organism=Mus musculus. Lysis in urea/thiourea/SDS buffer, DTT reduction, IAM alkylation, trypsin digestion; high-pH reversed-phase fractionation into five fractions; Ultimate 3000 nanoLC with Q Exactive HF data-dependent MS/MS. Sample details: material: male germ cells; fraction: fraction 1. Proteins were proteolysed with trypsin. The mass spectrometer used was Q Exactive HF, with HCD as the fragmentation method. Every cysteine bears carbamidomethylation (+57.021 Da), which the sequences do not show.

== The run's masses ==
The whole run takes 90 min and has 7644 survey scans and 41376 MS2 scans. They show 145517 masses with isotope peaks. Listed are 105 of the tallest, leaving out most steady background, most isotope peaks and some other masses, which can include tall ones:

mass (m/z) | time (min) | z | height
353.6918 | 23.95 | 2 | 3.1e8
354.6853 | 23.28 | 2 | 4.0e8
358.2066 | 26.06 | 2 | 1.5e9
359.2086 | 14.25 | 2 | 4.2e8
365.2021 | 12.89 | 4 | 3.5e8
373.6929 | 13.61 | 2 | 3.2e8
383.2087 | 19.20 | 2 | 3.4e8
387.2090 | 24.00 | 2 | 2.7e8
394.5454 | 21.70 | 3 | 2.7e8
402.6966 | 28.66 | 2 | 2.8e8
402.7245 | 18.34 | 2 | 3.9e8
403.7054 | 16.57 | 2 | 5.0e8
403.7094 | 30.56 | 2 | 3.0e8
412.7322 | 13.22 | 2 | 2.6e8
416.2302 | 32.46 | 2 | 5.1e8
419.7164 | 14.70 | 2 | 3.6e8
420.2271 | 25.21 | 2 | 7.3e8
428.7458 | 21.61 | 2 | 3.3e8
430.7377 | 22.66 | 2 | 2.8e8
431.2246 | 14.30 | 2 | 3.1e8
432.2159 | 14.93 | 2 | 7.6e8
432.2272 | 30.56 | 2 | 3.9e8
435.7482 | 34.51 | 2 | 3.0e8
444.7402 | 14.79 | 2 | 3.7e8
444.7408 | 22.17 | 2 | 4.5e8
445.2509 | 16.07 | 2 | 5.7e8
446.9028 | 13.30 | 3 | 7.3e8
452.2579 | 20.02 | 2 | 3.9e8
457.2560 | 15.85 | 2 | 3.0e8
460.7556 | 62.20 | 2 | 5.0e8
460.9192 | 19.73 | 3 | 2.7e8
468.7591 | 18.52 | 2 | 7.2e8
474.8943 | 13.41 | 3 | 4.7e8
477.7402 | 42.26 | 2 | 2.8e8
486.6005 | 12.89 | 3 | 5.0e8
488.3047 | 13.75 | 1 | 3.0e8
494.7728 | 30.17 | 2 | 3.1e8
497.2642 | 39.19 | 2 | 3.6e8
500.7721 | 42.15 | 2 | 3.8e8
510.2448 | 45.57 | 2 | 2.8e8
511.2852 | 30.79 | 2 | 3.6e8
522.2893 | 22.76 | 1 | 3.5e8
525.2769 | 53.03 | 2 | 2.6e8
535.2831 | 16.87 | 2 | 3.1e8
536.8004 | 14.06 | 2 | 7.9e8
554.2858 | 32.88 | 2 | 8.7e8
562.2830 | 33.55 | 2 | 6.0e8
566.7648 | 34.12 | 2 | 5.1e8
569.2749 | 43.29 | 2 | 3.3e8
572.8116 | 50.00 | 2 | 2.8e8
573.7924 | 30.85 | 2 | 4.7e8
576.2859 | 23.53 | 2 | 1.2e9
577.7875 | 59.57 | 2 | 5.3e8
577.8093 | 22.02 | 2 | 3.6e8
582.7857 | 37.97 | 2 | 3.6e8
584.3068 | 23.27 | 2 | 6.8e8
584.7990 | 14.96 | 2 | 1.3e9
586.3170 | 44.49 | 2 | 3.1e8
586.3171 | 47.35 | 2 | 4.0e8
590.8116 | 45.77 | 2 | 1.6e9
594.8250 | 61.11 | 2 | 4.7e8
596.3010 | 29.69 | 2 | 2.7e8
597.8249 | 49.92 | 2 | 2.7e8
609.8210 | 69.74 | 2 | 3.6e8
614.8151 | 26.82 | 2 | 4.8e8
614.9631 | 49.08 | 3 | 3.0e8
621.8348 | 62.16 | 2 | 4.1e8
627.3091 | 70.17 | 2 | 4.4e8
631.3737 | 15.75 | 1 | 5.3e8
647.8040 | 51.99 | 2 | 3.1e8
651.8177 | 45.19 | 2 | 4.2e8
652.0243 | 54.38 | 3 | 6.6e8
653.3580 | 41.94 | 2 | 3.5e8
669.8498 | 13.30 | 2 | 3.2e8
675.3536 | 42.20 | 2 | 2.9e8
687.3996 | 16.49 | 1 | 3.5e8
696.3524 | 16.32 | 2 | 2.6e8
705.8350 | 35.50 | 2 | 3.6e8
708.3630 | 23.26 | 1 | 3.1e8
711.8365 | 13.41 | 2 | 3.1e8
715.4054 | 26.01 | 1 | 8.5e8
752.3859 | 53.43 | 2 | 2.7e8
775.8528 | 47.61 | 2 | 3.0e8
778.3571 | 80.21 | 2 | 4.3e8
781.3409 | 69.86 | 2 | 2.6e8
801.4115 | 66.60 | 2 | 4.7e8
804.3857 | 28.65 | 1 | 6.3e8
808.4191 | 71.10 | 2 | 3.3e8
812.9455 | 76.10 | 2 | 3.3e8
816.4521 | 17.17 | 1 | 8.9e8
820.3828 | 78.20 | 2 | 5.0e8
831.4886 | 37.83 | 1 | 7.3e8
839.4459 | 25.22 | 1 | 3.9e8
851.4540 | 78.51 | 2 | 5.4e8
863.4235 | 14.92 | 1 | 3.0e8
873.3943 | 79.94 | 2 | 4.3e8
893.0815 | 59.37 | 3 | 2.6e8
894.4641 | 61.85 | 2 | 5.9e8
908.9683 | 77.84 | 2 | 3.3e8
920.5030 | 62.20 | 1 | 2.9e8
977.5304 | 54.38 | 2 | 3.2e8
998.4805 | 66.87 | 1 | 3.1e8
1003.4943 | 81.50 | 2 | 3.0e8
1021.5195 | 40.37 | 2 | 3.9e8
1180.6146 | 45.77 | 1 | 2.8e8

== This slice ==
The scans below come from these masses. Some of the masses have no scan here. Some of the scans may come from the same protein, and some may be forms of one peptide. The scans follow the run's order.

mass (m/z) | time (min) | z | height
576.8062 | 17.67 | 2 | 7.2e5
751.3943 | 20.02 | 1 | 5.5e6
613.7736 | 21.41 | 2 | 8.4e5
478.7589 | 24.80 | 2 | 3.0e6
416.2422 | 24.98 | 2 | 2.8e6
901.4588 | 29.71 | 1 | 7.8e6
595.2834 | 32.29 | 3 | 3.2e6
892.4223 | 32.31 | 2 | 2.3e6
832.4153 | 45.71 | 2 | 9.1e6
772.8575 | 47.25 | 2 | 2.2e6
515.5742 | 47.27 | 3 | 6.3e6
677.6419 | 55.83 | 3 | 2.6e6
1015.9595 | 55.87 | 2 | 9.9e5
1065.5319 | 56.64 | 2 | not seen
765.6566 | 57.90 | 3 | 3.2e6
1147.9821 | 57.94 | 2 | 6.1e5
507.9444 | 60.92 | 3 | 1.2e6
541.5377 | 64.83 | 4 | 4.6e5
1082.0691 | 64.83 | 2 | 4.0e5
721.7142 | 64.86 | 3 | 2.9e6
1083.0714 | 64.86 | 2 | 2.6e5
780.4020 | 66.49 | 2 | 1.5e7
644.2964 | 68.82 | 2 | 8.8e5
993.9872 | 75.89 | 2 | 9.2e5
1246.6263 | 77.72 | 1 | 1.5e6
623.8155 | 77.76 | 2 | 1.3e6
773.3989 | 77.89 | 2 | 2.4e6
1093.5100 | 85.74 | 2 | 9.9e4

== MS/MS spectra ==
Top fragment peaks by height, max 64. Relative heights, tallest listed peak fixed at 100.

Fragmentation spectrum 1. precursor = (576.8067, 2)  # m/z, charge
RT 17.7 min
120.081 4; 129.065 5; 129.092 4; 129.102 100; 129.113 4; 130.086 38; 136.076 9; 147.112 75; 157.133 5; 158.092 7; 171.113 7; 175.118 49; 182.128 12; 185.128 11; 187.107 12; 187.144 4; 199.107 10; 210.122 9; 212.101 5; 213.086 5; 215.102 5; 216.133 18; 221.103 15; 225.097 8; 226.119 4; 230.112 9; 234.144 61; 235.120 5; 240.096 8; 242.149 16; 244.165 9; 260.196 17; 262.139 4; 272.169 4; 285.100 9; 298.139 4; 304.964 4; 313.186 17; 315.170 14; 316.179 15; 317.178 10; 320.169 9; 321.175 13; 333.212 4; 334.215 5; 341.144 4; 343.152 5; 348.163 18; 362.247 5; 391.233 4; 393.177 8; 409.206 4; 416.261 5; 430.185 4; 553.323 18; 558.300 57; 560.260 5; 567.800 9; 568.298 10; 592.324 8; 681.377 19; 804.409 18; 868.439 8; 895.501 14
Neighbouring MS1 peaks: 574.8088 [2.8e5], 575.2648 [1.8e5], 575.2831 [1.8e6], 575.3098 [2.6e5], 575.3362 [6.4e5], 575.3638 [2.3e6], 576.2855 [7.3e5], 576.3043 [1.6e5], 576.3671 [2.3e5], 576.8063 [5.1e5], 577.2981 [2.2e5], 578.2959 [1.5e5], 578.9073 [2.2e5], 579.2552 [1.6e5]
What each peak is: y1 at 175.118 | y3 at 416.261 | y4 at 553.323 | y5 at 681.377 | y7 at 895.501 | y1-NH3 at 158.092 | b2-H2O at 240.096 | b3-H2O at 341.144 | a2 at 230.112 | p-H2O^2 at 567.800 | p-NH3^2 at 568.298 | immonium R at 129.113
Suggested sequence: QETIQHQLR, 0.99
From: Intraflagellar transport protein 81 homolog (Ift81, O35594)

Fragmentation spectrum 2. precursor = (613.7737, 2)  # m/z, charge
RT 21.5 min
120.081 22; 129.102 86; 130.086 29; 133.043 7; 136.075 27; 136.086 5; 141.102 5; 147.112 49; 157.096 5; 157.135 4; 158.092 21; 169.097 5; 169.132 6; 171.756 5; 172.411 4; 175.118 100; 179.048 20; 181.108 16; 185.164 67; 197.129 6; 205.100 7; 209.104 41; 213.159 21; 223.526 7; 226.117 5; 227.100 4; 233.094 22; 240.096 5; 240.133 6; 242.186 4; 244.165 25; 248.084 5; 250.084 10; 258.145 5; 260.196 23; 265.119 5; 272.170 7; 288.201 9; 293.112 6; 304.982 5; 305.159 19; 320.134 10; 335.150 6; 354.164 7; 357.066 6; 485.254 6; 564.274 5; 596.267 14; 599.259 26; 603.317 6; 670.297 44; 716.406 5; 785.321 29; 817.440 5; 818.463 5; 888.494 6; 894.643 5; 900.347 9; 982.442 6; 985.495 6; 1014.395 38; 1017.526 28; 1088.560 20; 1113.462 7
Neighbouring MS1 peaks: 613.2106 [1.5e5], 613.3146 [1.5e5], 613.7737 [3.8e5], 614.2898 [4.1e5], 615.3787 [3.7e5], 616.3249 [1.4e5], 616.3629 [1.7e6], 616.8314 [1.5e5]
What each peak is: y1 at 175.118 | y2 at 335.150 | y4 at 599.259 | y5 at 670.297 | y6 at 785.321 | y7 at 900.347 | y8 at 1014.395 | y9 at 1113.462 | b2 at 213.159 | y1-NH3 at 158.092 | a2 at 185.164 | immonium C(cam) at 133.043 | immonium Y at 136.075
Suggested sequence: IVNDN[+0.9840]ATYCR, 0.99
From: Nucleolar protein 56 (Nop56, Q9D6Z1)

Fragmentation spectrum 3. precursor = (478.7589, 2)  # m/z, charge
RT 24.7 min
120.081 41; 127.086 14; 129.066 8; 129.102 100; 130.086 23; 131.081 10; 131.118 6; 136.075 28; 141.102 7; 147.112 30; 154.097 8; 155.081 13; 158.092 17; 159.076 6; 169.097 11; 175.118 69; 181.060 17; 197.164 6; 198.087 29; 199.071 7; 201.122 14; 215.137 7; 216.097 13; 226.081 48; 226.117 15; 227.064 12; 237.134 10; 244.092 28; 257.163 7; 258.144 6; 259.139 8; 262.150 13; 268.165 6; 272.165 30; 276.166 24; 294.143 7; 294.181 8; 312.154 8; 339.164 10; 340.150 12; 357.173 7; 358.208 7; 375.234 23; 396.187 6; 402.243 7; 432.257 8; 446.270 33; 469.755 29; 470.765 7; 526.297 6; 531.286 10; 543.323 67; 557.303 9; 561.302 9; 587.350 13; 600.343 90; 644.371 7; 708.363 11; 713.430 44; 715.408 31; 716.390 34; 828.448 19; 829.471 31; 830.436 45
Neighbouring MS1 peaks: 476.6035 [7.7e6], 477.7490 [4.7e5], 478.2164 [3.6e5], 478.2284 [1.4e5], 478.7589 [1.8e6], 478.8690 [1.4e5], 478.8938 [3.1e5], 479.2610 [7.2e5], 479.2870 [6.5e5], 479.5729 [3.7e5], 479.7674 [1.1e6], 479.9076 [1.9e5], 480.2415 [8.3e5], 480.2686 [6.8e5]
What each peak is: y1 at 175.118 | y2 at 276.166 | y3 at 375.234 | y4 at 446.270 | y5 at 543.323 | y5^2 at 272.165 | y6 at 600.343 | y7 at 713.430 | y8 at 828.448 | b2 at 244.092 | b3 at 357.173 | y1-NH3 at 158.092 | y2-NH3 at 259.139 | y3-NH3 at 358.208 | y5-NH3 at 526.297 | b2-H2O at 226.081 | b2-NH3 at 227.064 | b3-H2O at 339.164 | b3-NH3 at 340.150 | b4-H2O at 396.187 | a2 at 216.097 | p-H2O^2 at 469.755 | internal GP-CO at 127.086 | internal PA-CO at 141.102 | internal GP at 155.081 | internal PA at 169.097 | internal VT at 201.122 | internal GPA at 226.117 | internal LGP at 268.165
Suggested sequence: QDLGPAVTR, 0.99
From: Cholesterol side-chain cleavage enzyme, mitochondrial (Cyp11a1, Q9QZ82)

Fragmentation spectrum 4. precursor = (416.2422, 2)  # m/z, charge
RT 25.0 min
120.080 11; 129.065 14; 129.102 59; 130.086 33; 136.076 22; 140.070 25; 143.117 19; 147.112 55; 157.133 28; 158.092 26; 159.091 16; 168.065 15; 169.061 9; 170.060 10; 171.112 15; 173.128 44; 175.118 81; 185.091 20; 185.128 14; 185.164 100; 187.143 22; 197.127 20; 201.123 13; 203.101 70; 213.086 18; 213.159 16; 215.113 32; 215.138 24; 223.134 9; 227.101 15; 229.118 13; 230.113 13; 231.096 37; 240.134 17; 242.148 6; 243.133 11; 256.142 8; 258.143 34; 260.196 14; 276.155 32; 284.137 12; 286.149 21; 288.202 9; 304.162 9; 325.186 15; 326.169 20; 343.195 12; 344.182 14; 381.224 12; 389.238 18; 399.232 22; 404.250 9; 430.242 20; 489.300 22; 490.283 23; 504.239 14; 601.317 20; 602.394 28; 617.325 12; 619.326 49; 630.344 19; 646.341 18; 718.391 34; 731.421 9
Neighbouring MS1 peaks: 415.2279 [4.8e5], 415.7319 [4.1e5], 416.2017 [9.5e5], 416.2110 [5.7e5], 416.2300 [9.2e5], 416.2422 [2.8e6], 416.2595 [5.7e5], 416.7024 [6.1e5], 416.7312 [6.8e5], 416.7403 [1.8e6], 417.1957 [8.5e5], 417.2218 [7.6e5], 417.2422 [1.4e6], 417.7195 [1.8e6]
What each peak is: y1 at 147.112 | y2 at 276.155 | y3 at 389.238 | y4 at 490.283 | y5 at 619.326 | y6 at 718.391 | b2 at 213.159 | y1-H2O at 129.102 | y1-NH3 at 130.086 | y2-H2O at 258.143 | y5-H2O at 601.317 | a2 at 185.164 | internal ETL-H2O at 326.169 | internal ETL at 344.182
Suggested sequence: LVETLEK, 0.95
From: Mitogen-activated protein kinase kinase kinase 5 (Map3k5, O35099)

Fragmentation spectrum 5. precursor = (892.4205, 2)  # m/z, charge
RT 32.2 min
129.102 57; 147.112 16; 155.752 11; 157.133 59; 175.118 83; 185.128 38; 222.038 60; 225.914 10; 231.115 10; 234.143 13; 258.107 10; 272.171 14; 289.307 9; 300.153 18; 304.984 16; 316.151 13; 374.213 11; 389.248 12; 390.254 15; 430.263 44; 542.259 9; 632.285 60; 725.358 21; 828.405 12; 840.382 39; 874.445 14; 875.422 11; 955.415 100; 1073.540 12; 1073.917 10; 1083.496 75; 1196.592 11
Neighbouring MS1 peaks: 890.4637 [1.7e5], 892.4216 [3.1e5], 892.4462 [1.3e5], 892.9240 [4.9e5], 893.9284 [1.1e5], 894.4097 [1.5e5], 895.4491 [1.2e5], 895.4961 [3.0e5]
What each peak is: y1 at 175.118 | y3 at 374.213 | y6 at 725.358 | y7 at 840.382 | y8 at 955.415 | y9 at 1083.496 | y9^2 at 542.259 | y10 at 1196.592 | b2 at 185.128 | b3 at 300.153 | a2 at 157.133 | internal IDS at 316.151
Suggested sequence: AIDSSNLKDDYSTAQR, 0.99
From: PCI domain-containing protein 2 (Pcid2, Q8BFV2)

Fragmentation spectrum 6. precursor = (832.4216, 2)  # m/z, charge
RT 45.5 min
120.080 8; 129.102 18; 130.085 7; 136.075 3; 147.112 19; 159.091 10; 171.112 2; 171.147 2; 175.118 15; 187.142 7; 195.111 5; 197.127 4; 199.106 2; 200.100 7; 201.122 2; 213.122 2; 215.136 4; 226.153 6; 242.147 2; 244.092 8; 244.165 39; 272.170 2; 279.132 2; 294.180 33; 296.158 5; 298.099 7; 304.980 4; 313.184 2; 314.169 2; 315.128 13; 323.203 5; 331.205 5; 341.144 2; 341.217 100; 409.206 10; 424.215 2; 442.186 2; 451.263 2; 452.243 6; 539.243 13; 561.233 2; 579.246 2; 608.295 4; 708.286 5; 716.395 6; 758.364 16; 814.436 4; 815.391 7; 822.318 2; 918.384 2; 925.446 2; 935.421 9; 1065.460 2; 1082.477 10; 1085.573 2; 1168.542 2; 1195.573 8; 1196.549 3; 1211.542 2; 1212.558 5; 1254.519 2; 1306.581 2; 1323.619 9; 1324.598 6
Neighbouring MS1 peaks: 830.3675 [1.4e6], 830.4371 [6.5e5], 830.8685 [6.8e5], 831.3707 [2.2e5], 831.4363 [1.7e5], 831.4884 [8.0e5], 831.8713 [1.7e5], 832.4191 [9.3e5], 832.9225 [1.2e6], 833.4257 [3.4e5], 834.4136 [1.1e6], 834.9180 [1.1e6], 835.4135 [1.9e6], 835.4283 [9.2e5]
What each peak is: y1 at 147.112 | y2 at 244.165 | y3 at 341.217 | y9 at 1085.573 | b2 at 199.106 | b4 at 442.186 | b5 at 579.246 | b6 at 708.286 | b7 at 822.318 | b8 at 935.421 | b9 at 1082.477 | b10 at 1195.573 | b11 at 1323.619 | y1-H2O at 129.102 | y1-NH3 at 130.085 | y2-H2O at 226.153 | y3-H2O at 323.203 | y4-H2O at 451.263 | y4-NH3 at 452.243 | b5-H2O at 561.233 | b8-NH3 at 918.384 | b9-NH3 at 1065.460 | b11-NH3 at 1306.581 | a2 at 171.112 | internal PP at 195.111 | internal LQ at 242.147 | internal EN at 244.092 | internal PEN at 341.144 | immonium F at 120.080
Suggested sequence: TPENHENLFLQPPK, 0.99
From: Lysine-specific demethylase 3B (Kdm3b, Q6ZPY7)

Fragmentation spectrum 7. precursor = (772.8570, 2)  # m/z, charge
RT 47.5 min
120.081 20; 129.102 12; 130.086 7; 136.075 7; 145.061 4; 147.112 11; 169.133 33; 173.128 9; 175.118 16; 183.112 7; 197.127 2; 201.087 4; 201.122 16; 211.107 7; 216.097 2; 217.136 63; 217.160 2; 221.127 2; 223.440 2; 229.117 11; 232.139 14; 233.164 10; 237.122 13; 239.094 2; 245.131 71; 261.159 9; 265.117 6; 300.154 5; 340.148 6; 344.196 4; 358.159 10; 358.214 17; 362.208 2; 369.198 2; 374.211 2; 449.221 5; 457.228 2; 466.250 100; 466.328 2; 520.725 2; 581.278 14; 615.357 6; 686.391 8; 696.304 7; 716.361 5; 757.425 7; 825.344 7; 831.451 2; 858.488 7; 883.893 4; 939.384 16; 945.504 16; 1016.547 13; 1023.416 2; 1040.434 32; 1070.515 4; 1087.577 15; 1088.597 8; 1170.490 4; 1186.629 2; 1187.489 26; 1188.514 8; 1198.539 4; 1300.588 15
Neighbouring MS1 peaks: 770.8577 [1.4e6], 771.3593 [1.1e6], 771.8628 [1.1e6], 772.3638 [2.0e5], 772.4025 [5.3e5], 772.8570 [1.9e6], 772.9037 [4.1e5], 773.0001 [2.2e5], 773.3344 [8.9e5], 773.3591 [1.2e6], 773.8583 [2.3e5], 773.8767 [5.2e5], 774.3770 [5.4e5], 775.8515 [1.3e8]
What each peak is: y1 at 175.118 | y2 at 232.139 | y3 at 369.198 | y4 at 466.250 | y5 at 581.278 | y6 at 696.304 | y7 at 825.344 | y8 at 939.384 | y9 at 1040.434 | y9^2 at 520.725 | y10 at 1187.489 | y11 at 1300.588 | b2 at 245.131 | b3 at 358.214 | y4-NH3 at 449.221 | y9-NH3 at 1023.416 | y10-NH3 at 1170.490 | a2 at 217.136 | internal TN at 216.097 | internal LF-CO at 233.164 | internal LF at 261.159 | internal LFT-H2O at 344.196 | internal LFT at 362.208 | immonium F at 120.081
Suggested sequence: IMLFTNEDDPHGR, 0.99
From: X-ray repair cross-complementing protein 6 (Xrcc6, P23475)

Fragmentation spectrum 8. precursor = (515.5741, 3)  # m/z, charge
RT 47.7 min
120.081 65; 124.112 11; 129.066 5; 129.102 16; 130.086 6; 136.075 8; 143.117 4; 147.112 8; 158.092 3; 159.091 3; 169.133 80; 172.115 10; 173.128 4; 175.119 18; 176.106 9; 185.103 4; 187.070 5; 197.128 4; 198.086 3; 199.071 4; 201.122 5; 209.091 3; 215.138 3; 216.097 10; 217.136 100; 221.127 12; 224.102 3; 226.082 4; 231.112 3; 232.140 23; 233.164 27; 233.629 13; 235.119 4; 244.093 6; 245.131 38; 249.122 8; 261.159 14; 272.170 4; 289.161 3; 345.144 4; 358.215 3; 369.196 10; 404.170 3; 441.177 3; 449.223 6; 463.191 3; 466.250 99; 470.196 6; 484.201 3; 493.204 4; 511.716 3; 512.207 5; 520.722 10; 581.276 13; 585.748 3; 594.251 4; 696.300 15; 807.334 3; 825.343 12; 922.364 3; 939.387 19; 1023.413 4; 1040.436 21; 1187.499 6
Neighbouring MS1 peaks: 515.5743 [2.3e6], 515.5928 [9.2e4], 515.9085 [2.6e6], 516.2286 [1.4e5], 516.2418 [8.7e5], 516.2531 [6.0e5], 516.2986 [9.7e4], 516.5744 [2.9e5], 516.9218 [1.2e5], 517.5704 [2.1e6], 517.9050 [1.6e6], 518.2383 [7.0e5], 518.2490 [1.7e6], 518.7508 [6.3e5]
Same neutral mass as scan 7, at another charge and at about the same time. Recurring here: that scan's y4, y5, y6, y7, y8, y9, y9^2 and y10.
What each peak is: y1 at 175.119 | y2 at 232.140 | y3 at 369.196 | y3^2 at 185.103 | y4 at 466.250 | y4^2 at 233.629 | y5 at 581.276 | y6 at 696.300 | y7 at 825.343 | y8 at 939.387 | y8^2 at 470.196 | y9 at 1040.436 | y9^2 at 520.722 | y10 at 1187.499 | y10^2 at 594.251 | b2 at 245.131 | b3 at 358.215 | y1-NH3 at 158.092 | y4-NH3 at 449.223 | y7-H2O at 807.334 | y7-H2O^2 at 404.170 | y8-NH3 at 922.364 | y9-NH3 at 1023.413 | y9-H2O^2 at 511.716 | y9-NH3^2 at 512.207 | y10-NH3^2 at 585.748 | a2 at 217.136 | internal TN-H2O at 198.086 | internal TN at 216.097 | internal FT-CO at 221.127 | internal NE-H2O at 226.082 | internal FT-H2O at 231.112 | internal LF-CO at 233.164 | internal PH at 235.119 | internal NE at 244.093 | internal FT at 249.122 | internal LF at 261.159 | immonium F at 120.081
Suggested sequence: IMLFTNEDDPHGR, 0.99
From: X-ray repair cross-complementing protein 6 (Xrcc6, P23475)

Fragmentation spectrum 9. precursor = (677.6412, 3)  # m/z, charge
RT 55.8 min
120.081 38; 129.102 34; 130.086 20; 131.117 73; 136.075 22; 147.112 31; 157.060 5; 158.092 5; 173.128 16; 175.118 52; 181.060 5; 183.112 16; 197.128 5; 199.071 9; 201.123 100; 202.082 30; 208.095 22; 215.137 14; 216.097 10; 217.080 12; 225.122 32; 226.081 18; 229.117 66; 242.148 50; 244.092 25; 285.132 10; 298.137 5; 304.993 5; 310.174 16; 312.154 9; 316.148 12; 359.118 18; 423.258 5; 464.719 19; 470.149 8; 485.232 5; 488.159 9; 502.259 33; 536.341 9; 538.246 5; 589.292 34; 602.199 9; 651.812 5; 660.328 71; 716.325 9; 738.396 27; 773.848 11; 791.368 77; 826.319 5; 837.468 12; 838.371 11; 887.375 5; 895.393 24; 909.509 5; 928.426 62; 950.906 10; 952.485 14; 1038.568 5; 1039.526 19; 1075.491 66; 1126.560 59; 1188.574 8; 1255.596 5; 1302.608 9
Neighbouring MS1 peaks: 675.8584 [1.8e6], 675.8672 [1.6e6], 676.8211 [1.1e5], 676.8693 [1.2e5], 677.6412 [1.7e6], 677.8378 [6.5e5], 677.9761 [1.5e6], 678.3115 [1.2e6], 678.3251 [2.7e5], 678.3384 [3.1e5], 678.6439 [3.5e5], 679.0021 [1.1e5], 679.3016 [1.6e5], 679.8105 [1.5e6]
What each peak is: y1 at 175.118 | y4 at 502.259 | y5 at 589.292 | y6 at 660.328 | y7 at 791.368 | y8 at 928.426 | y8^2 at 464.719 | y9 at 1075.491 | y9^2 at 538.246 | y10 at 1188.574 | y11 at 1302.608 | y11^2 at 651.812 | y12^2 at 716.325 | y13^2 at 773.848 | y14^2 at 838.371 | y15^2 at 895.393 | b2 at 242.148 | b4 at 485.232 | y1-NH3 at 158.092 | y16-NH3^2 at 950.906 | b2-NH3 at 225.122 | b7-NH3 at 826.319 | internal NE-CO at 216.097 | internal NE-H2O at 226.081 | internal NE at 244.092 | internal FH at 285.132 | internal NED at 359.118 | internal NEDE at 488.159 | immonium F at 120.081
Suggested sequence: LQNEDENIFHMASPTER, 0.99
From: BCLAF1 and THRAP3 family member 3 (Bclaf3, A2AG58)

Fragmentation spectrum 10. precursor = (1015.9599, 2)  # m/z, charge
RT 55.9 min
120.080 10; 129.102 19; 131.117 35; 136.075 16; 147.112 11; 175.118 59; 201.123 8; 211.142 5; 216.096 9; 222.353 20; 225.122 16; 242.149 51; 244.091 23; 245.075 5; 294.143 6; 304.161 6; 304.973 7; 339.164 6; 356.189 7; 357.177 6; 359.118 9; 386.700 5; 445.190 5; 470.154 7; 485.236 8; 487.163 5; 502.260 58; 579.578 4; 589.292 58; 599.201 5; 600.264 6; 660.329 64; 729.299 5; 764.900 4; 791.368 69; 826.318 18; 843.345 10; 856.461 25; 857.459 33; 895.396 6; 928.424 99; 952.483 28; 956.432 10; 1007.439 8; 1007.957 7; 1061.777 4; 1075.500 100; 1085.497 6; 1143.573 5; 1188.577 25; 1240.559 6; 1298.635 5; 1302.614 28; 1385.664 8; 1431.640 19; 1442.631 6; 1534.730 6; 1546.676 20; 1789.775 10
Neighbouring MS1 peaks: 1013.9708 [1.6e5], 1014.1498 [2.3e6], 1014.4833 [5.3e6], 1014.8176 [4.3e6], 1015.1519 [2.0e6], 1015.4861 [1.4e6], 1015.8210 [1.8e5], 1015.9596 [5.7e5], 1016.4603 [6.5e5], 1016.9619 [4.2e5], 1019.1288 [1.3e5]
The same neutral mass as scan 9, in a different charge state and at about the same time. Shared peaks include scan 9's y5, y6, y7, y8, y9, y10, y11 and y15^2.
What each peak is: y1 at 175.118 | y2 at 304.161 | y4 at 502.260 | y5 at 589.292 | y6 at 660.329 | y7 at 791.368 | y8 at 928.424 | y9 at 1075.500 | y10 at 1188.577 | y11 at 1302.614 | y13 at 1546.676 | y15 at 1789.775 | y15^2 at 895.396 | b2 at 242.149 | b3 at 356.189 | b4 at 485.236 | b5 at 600.264 | b6 at 729.299 | b7 at 843.345 | b8 at 956.432 | b10 at 1240.559 | b12 at 1442.631 | b2-NH3 at 225.122 | b3-NH3 at 339.164 | b7-NH3 at 826.318 | b9-H2O at 1085.497 | p-NH3^2 at 1007.439 | internal NE-CO at 216.096 | internal NE at 244.091 | internal ED at 245.075 | internal ENI at 357.177 | internal NED at 359.118 | immonium F at 120.080
Suggested sequence: LQNEDENIFHMASPTER, 0.99
From: BCLAF1 and THRAP3 family member 3 (Bclaf3, A2AG58)

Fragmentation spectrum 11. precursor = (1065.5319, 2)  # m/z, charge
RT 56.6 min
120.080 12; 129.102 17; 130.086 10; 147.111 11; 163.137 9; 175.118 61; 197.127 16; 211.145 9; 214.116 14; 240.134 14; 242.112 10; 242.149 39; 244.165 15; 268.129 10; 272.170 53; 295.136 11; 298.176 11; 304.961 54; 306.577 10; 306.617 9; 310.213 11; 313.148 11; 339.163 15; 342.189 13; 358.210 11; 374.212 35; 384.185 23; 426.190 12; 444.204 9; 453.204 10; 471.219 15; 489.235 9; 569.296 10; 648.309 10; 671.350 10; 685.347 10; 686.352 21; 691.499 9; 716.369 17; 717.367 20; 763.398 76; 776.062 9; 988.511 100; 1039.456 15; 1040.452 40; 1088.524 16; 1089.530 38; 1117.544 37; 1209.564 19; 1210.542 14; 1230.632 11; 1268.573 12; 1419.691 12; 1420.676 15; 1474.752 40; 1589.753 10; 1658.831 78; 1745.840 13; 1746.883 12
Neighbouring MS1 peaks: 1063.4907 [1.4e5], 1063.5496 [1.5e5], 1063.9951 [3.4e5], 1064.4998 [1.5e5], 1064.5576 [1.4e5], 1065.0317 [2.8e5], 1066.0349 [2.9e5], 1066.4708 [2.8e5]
What each peak is: y1 at 175.118 | y2 at 272.170 | y5 at 569.296 | y7 at 763.398 | y9 at 988.511 | y10 at 1117.544 | y11 at 1230.632 | y13 at 1474.752 | y15 at 1658.831 | y16 at 1745.840 | b3 at 242.112 | b4 at 313.148 | b5 at 384.185 | b6 at 471.219 | b4-H2O at 295.136 | b6-H2O at 453.204 | a3 at 214.116 | internal PAA at 240.134 | internal PFL at 358.210 | immonium F at 120.080
Suggested sequence: SGPAASPSPFLEPQPPPAEPR with an M+1 precursor, 0.99
From: Centromere protein T (Cenpt, Q3TJM4)

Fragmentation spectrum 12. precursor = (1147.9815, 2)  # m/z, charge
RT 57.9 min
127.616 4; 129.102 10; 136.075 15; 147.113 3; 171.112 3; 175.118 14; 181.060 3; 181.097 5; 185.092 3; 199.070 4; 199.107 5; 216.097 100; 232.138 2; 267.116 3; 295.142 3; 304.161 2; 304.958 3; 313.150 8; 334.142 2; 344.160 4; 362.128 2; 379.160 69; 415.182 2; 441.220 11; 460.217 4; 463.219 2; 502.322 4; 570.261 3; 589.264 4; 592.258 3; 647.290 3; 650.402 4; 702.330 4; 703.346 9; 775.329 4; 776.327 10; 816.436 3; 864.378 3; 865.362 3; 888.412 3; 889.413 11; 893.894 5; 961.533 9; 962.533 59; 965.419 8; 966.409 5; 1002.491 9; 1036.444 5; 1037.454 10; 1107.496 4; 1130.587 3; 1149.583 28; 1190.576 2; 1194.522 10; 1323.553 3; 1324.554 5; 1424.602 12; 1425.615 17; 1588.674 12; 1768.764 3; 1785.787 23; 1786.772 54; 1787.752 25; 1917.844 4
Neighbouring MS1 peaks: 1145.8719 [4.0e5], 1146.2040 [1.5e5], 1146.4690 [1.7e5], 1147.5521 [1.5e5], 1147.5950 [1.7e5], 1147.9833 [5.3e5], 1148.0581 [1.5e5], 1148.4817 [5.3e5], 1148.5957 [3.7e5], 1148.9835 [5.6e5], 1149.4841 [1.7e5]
What each peak is: y1 at 175.118 | y2 at 304.161 | y3 at 441.220 | y4 at 570.261 | y6 at 864.378 | y7 at 965.419 | y8 at 1036.444 | y9 at 1107.496 | y10 at 1194.522 | y11 at 1323.553 | y12 at 1424.602 | y15 at 1785.787 | b2 at 216.097 | b3 at 379.160 | y15-NH3 at 1768.764 | b2-NH3 at 199.070 | b3-NH3 at 362.128 | internal PT-CO at 171.112 | internal PT-H2O at 181.097 | internal PT at 199.107 | internal PTYT at 463.219 | internal PTYTE at 592.258 | immonium Y at 136.075 | y11 iso1 at 1324.554 | y12 iso1 at 1425.615
Suggested sequence: SQYMPTYTESAATYMEHER, 0.99
From: BCLAF1 and THRAP3 family member 3 (Bclaf3, A2AG58)

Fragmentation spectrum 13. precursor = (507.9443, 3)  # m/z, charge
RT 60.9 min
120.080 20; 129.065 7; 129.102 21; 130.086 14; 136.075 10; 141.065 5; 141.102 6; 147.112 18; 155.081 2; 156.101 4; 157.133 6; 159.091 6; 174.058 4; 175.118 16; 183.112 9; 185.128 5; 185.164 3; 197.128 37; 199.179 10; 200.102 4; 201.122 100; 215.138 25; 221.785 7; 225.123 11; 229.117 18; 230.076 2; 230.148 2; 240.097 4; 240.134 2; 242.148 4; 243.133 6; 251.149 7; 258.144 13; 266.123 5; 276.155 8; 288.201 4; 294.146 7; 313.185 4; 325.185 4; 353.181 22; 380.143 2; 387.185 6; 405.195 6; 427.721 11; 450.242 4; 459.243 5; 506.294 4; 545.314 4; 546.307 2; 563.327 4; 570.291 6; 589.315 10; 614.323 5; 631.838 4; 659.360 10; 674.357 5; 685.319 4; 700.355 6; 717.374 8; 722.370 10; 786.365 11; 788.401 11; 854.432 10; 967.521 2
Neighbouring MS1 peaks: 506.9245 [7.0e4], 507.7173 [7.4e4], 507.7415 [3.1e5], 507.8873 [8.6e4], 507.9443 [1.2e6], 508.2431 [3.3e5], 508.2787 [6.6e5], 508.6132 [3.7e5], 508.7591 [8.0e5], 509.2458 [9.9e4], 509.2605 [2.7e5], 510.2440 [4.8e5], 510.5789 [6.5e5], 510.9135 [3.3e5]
What each peak is: y1 at 147.112 | y2 at 276.155 | y3 at 405.195 | y5 at 589.315 | y6 at 717.374 | y7 at 854.432 | y7^2 at 427.721 | y8 at 967.521 | b2 at 243.133 | y1-H2O at 129.102 | y1-NH3 at 130.086 | y2-H2O at 258.144 | y3-H2O at 387.185 | y6-NH3 at 700.355 | y11-NH3^2 at 631.838 | b2-H2O at 225.123 | b3-H2O at 353.181 | a2 at 215.138 | internal LQA at 313.185 | internal LHQA at 450.242
Suggested sequence: ELQALLHQAIEEK, 0.99
From: Mitogen-activated protein kinase kinase kinase 5 (Map3k5, O35099)

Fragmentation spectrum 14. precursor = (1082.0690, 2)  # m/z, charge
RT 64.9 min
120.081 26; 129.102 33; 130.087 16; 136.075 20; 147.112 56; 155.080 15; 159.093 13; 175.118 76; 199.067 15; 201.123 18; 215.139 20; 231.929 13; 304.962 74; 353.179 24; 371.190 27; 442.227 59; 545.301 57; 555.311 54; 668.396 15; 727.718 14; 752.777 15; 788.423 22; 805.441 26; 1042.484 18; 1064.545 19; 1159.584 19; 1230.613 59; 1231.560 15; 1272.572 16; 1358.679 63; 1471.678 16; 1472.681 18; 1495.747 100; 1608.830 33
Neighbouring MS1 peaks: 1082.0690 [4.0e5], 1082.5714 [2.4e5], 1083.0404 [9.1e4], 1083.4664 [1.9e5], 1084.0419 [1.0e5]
Relative to scan 13, the neutral mass is about 641.31 Da heavier. Moved by the same mass: that scan's y1 to 788.423 (y6 here), y5 to 1230.613 (y10 here), y6 to 1358.679 (y11 here), y7 to 1495.747 (y12 here), y8 to 1608.830 (y13 here).
What each peak is: y1 at 175.118 | y4 at 545.301 | y6 at 788.423 | y9 at 1159.584 | y10 at 1230.613 | y11 at 1358.679 | y12 at 1495.747 | y13 at 1608.830 | b3 at 371.190 | b4 at 442.227 | b5 at 555.311 | b6 at 668.396 | b7 at 805.441 | b3-H2O at 353.179 | a2 at 215.139
Suggested sequence: ELQALLHQAIEEKDQEIR, 0.99
From: Mitogen-activated protein kinase kinase kinase 5 (Map3k5, O35099)

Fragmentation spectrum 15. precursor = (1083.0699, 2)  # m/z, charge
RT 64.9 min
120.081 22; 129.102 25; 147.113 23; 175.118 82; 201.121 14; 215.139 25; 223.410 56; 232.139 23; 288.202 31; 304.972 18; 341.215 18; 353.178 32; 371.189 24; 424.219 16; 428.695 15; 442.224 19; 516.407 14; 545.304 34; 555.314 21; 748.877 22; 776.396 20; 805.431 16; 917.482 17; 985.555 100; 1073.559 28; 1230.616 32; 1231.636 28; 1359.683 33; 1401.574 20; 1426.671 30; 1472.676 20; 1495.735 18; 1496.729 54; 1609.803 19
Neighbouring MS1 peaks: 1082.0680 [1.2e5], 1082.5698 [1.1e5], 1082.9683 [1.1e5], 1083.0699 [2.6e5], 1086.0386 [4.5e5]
What each peak is: y1 at 175.118 | y2 at 288.202 | y4 at 545.304 | y7 at 917.482 | y10 at 1230.616 | y11 at 1359.683 | y12 at 1496.729 | y12^2 at 748.877 | y13 at 1609.803 | b3 at 371.189 | b4 at 442.224 | b5 at 555.314 | b3-H2O at 353.178 | b4-H2O at 424.219 | a2 at 215.139 | p-H2O^2 at 1073.559
Suggested sequence: ELQALLHQ[+0.9840]AIEEKDQEIR with an M+1 precursor, 0.75; alternatively ELQALLHQAIEEKDQEIR with an M+2 precursor, 0.10
Deamidation and a 13C precursor both add about 1 Da.
From: Mitogen-activated protein kinase kinase kinase 5 (Map3k5, O35099)

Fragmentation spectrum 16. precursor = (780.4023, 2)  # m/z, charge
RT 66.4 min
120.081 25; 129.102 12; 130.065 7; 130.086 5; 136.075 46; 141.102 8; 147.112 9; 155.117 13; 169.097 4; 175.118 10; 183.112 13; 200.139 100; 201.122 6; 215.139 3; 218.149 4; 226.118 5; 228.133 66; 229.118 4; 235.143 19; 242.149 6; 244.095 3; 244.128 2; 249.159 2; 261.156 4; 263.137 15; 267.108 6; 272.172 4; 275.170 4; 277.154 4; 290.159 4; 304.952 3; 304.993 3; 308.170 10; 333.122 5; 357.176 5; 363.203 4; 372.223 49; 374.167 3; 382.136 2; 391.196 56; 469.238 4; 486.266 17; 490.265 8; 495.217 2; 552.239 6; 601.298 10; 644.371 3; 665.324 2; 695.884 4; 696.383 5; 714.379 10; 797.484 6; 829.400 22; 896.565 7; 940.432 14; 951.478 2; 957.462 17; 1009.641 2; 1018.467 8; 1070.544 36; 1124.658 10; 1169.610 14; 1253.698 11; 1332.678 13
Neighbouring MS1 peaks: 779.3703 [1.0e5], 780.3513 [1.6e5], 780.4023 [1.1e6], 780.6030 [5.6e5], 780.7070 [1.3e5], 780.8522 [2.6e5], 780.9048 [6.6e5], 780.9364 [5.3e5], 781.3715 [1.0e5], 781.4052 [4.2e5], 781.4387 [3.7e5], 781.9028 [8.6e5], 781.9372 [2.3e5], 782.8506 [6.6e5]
What each peak is: y1 at 147.112 | y2 at 218.149 | y3 at 275.170 | y4 at 372.223 | y5 at 486.266 | y6 at 601.298 | y7 at 714.379 | y8 at 829.400 | y9 at 957.462 | y10 at 1070.544 | y11 at 1169.610 | y12 at 1332.678 | b2 at 228.133 | b3 at 391.196 | b4 at 490.265 | y1-H2O at 129.102 | y1-NH3 at 130.086 | y2-NH3 at 201.122 | y5-NH3 at 469.238 | y9-NH3 at 940.432 | b3-NH3 at 374.167 | a2 at 200.139 | a3 at 363.203 | internal PGA at 226.118 | internal DL at 229.118 | internal YV-CO at 235.143 | internal LQ at 242.149 | internal IY-CO at 249.159 | internal YV at 263.137 | internal IY at 277.154 | internal LQD at 357.176 | immonium Y at 136.075
Suggested sequence: NIYVLQDLDNPGAK, 0.99
From: X-ray repair cross-complementing protein 6 (Xrcc6, P23475)

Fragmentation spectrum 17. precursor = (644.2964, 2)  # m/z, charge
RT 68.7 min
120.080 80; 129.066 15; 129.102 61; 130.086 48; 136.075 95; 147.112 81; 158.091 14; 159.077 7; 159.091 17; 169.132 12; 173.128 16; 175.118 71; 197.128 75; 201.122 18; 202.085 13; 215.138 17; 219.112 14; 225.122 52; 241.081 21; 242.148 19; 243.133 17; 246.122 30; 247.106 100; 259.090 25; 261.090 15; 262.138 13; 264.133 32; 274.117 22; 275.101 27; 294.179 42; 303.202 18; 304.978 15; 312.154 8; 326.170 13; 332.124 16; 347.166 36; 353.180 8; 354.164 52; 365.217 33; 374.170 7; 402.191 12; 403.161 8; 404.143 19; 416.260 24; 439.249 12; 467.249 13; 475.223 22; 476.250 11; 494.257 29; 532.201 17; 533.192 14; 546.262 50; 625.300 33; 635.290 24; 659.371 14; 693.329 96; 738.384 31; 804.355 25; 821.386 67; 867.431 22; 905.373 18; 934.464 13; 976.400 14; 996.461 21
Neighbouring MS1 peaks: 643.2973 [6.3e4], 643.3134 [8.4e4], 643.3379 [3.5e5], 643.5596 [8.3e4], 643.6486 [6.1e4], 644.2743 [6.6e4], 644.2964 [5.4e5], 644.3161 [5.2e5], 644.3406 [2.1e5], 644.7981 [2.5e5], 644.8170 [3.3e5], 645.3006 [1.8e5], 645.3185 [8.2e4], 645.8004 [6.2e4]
What each peak is: y1 at 147.112 | y2 at 294.179 | y3 at 365.217 | y4 at 494.257 | y5 at 625.300 | y6 at 738.384 | y7 at 867.431 | y8 at 996.461 | y1-H2O at 129.102 | y1-NH3 at 130.086 | y4-H2O at 476.250 | b2-H2O at 274.117 | b2-NH3 at 275.101 | b3-H2O at 403.161 | b3-NH3 at 404.143 | b4-H2O at 532.201 | b4-NH3 at 533.192 | b7-H2O at 905.373 | b8-H2O at 976.400 | a2 at 264.133 | p-H2O^2 at 635.290 | internal MEA at 332.124 | internal ELM at 374.170 | immonium F at 120.080 | immonium Y at 136.075
Suggested sequence: QYEELMEAFK, 0.99
From: Intraflagellar transport protein 81 homolog (Ift81, O35594)

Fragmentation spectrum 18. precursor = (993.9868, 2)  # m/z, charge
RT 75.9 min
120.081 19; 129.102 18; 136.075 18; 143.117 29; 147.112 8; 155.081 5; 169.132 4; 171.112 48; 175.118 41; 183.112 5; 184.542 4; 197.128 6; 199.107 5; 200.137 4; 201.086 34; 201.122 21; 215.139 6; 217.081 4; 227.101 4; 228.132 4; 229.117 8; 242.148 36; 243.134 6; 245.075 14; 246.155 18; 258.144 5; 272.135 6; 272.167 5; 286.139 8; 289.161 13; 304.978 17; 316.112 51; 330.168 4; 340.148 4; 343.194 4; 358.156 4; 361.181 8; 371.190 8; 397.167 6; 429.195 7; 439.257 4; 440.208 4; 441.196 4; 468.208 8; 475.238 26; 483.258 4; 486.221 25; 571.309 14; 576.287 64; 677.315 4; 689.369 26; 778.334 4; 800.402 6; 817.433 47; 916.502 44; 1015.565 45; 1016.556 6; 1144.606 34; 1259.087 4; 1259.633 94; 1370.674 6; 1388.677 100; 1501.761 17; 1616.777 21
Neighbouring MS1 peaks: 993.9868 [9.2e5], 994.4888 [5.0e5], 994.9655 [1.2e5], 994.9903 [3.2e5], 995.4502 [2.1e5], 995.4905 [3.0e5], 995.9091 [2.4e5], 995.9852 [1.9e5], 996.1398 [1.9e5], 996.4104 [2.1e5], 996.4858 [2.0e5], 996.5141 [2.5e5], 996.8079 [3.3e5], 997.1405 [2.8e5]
What each peak is: y1 at 175.118 | y2 at 289.161 | y3 at 475.238 | y4 at 576.287 | y5 at 689.369 | y6 at 817.433 | y7 at 916.502 | y8 at 1015.565 | y9 at 1144.606 | y10 at 1259.633 | y11 at 1388.677 | y12 at 1501.761 | y13 at 1616.777 | b2 at 171.112 | b3 at 242.148 | b4 at 371.190 | b5 at 486.221 | y2-NH3 at 272.135 | y6-NH3 at 800.402 | y11-H2O at 1370.674 | b5-H2O at 468.208 | a2 at 143.117 | a4 at 343.194 | internal IT-H2O at 197.128 | internal VQ-CO at 200.137 | internal AE at 201.086 | internal DI-CO at 201.122 | internal IT at 215.139 | internal ED-CO at 217.081 | internal VQ at 228.132 | internal DI at 229.117 | internal IE at 243.134 | internal ED at 245.075 | internal AED at 316.112 | internal LAED at 429.195
Suggested sequence: GLAEDIEN[+0.9840]EVVQITWNR, 0.99
From: 116 kDa U5 small nuclear ribonucleoprotein component (Eftud2, O08810)

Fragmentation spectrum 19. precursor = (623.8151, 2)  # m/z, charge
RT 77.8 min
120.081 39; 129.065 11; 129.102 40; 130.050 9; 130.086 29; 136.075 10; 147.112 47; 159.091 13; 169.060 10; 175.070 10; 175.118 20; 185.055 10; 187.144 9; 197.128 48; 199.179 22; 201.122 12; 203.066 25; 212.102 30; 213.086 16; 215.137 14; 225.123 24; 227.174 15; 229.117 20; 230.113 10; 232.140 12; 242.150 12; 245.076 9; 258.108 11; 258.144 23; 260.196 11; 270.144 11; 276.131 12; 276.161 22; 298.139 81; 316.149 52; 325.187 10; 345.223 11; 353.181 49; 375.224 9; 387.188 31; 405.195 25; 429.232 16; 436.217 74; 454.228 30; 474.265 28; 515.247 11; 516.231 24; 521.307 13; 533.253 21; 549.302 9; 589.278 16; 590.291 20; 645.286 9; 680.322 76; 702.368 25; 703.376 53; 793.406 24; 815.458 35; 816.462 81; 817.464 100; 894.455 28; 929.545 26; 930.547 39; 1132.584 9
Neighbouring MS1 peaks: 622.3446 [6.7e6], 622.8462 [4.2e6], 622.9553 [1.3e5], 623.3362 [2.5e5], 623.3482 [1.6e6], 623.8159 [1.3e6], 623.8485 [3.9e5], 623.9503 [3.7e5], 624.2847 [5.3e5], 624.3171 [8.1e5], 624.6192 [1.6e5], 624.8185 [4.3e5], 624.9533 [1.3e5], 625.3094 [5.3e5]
What each peak is: y1 at 147.112 | y3 at 405.195 | y4 at 533.253 | y5 at 680.322 | y6 at 793.406 | y7 at 894.455 | b2 at 225.123 | b3 at 353.181 | b4 at 454.228 | y1-H2O at 129.102 | y1-NH3 at 130.086 | y2-H2O at 258.144 | y3-H2O at 387.188 | y4-H2O at 515.247 | y4-NH3 at 516.231 | b4-H2O at 436.217 | b5-H2O at 549.302 | a2 at 197.128 | a3 at 325.187 | immonium F at 120.081
Suggested sequence: [-17.0265]-QLQTLFQEEK, 0.99
From: UDP-glucose:glycoprotein glucosyltransferase 1 (Uggt1, Q6P5E4)
Further peaks fit a co-eluting peptide: DSLIIIDELGR (2+), giving y1 at 175.118 | b2 at 203.066 | y2 at 232.140 | b3 at 316.149 | y3 at 345.223 | b4 at 429.232 | y4 at 474.265 | y7 at 815.458

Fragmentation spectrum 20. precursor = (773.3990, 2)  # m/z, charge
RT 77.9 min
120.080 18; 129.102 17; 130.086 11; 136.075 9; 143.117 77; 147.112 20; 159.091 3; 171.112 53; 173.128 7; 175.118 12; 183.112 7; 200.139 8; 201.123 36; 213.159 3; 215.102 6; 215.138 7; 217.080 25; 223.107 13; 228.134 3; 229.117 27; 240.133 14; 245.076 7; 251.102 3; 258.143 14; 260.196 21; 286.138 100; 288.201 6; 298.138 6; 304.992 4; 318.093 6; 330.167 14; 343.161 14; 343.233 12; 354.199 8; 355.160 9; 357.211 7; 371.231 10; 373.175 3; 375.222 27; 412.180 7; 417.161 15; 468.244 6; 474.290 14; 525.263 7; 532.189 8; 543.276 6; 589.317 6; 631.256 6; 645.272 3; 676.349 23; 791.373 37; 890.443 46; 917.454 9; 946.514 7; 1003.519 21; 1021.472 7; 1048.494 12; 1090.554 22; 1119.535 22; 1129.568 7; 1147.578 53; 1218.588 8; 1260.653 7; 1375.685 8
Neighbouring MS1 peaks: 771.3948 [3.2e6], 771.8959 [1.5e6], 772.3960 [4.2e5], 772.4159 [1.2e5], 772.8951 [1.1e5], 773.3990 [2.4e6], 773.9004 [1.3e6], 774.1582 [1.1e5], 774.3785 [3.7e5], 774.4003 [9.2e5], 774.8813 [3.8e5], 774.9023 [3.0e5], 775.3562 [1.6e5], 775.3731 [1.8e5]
What each peak is: y1 at 147.112 | y2 at 260.196 | y3 at 375.222 | y4 at 474.290 | y5 at 589.317 | y6 at 676.349 | y7 at 791.373 | y8 at 890.443 | y9 at 1003.519 | y10 at 1090.554 | y11 at 1147.578 | y12 at 1260.653 | y13 at 1375.685 | b2 at 171.112 | b3 at 286.138 | b6 at 543.276 | y1-H2O at 129.102 | y1-NH3 at 130.086 | y3-H2O at 357.211 | y11-H2O at 1129.568 | b6-H2O at 525.263 | a2 at 143.117 | a3 at 258.143 | internal SL-CO at 173.128 | internal SL-H2O at 183.112 | internal SL at 201.123 | internal LV at 213.159 | internal VD at 215.102 | internal ID at 229.117 | internal DSD at 318.093 | internal VDSD at 417.161
Suggested sequence: GIDLGSLVDSDVDLK, 0.99
From: Sterol regulatory element-binding protein 2 (Srebf2, Q3U1N2)

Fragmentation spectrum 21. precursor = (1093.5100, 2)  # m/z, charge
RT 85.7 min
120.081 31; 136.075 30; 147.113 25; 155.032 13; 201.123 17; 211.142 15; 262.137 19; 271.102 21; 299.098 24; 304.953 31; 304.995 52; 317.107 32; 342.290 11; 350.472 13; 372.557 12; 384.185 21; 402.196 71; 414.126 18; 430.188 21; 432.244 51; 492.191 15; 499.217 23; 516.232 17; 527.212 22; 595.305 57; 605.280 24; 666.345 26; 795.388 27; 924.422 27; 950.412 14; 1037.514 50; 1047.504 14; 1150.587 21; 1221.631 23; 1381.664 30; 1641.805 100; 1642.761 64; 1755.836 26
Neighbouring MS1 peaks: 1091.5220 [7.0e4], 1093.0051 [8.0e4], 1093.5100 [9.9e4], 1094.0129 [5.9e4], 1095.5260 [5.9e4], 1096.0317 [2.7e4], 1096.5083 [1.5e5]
What each peak is: y1 at 147.113 | y2 at 262.137 | y4 at 432.244 | y5 at 595.305 | y6 at 666.345 | y7 at 795.388 | y8 at 924.422 | y9 at 1037.514 | y10 at 1150.587 | y11 at 1221.631 | y12 at 1381.664 | y14 at 1641.805 | y15 at 1755.836 | b4 at 317.107 | b5 at 430.188 | b4-H2O at 299.098 | b6-NH3 at 527.212 | a5 at 402.196 | internal PYCA at 492.191 | immonium Y at 136.075
Suggested sequence: N[+0.9840]GSGINPYCALIEEAYGLDK with an M+1 precursor, 0.90
From: Importin subunit alpha-5 (Kpna1, Q60960)

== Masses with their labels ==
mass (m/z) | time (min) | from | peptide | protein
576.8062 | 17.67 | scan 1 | QETIQHQLR | Ift81
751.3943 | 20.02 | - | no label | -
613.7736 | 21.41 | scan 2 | IVNDN[+0.9840]ATYCR | Nop56
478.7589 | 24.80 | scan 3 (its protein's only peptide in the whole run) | QDLGPAVTR | Cyp11a1 (rests on one peptide)
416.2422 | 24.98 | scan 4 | LVETLEK | Map3k5
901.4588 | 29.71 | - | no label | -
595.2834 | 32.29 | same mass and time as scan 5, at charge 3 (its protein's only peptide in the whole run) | AIDSSNLKDDYSTAQR | Pcid2 (rests on one peptide)
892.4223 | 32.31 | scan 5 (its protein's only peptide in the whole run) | AIDSSNLKDDYSTAQR | Pcid2 (rests on one peptide)
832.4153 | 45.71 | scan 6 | TPENHENLFLQPPK | Kdm3b
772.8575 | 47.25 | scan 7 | IMLFTNEDDPHGR | Xrcc6
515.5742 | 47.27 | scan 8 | IMLFTNEDDPHGR | Xrcc6
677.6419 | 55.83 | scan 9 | LQNEDENIFHMASPTER | Bclaf3
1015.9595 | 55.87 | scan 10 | LQNEDENIFHMASPTER | Bclaf3
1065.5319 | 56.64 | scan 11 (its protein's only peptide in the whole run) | SGPAASPSPFLEPQPPPAEPR with an M+1 precursor | Cenpt (rests on one peptide)
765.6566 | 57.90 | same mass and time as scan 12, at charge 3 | SQYMPTYTESAATYMEHER | Bclaf3
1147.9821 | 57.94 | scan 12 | SQYMPTYTESAATYMEHER | Bclaf3
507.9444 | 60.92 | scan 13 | ELQALLHQAIEEK | Map3k5
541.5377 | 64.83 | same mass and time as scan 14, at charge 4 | ELQALLHQAIEEKDQEIR | Map3k5
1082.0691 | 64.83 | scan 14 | ELQALLHQAIEEKDQEIR | Map3k5
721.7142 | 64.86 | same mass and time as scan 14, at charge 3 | ELQALLHQAIEEKDQEIR | Map3k5
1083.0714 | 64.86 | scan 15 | ELQALLHQ[+0.9840]AIEEKDQEIR with an M+1 precursor (uncertain) | Map3k5
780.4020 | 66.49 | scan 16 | NIYVLQDLDNPGAK | Xrcc6
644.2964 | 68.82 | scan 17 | QYEELMEAFK | Ift81
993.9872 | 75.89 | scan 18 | GLAEDIEN[+0.9840]EVVQITWNR | Eftud2
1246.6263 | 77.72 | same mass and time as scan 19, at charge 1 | [-17.0265]-QLQTLFQEEK | Uggt1
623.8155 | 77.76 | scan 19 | [-17.0265]-QLQTLFQEEK | Uggt1
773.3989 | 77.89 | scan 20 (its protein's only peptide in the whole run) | GIDLGSLVDSDVDLK | Srebf2 (rests on one peptide)
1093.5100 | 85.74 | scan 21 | N[+0.9840]GSGINPYCALIEEAYGLDK with an M+1 precursor | Kpna1

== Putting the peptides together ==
- Scans 1 and 17: 2 peptides of Intraflagellar transport protein 81 homolog (Ift81, O35594). These scans cover residues 143-152 and 439-447 of its 676 residues.
- Scans 4, 13, 14 and 15: 3 peptides of Mitogen-activated protein kinase kinase kinase 5 (Map3k5, O35099). These scans cover residues 340-346 and 1272-1289 of its 1380 residues.
- Scans 7, 8 and 16: 2 peptides of X-ray repair cross-complementing protein 6 (Xrcc6, P23475). These scans cover residues 99-112 and 164-176 of its 608 residues.
- Scans 9, 10 and 12: 2 peptides of BCLAF1 and THRAP3 family member 3 (Bclaf3, A2AG58). These scans cover residues 109-127 and 580-596 of its 752 residues.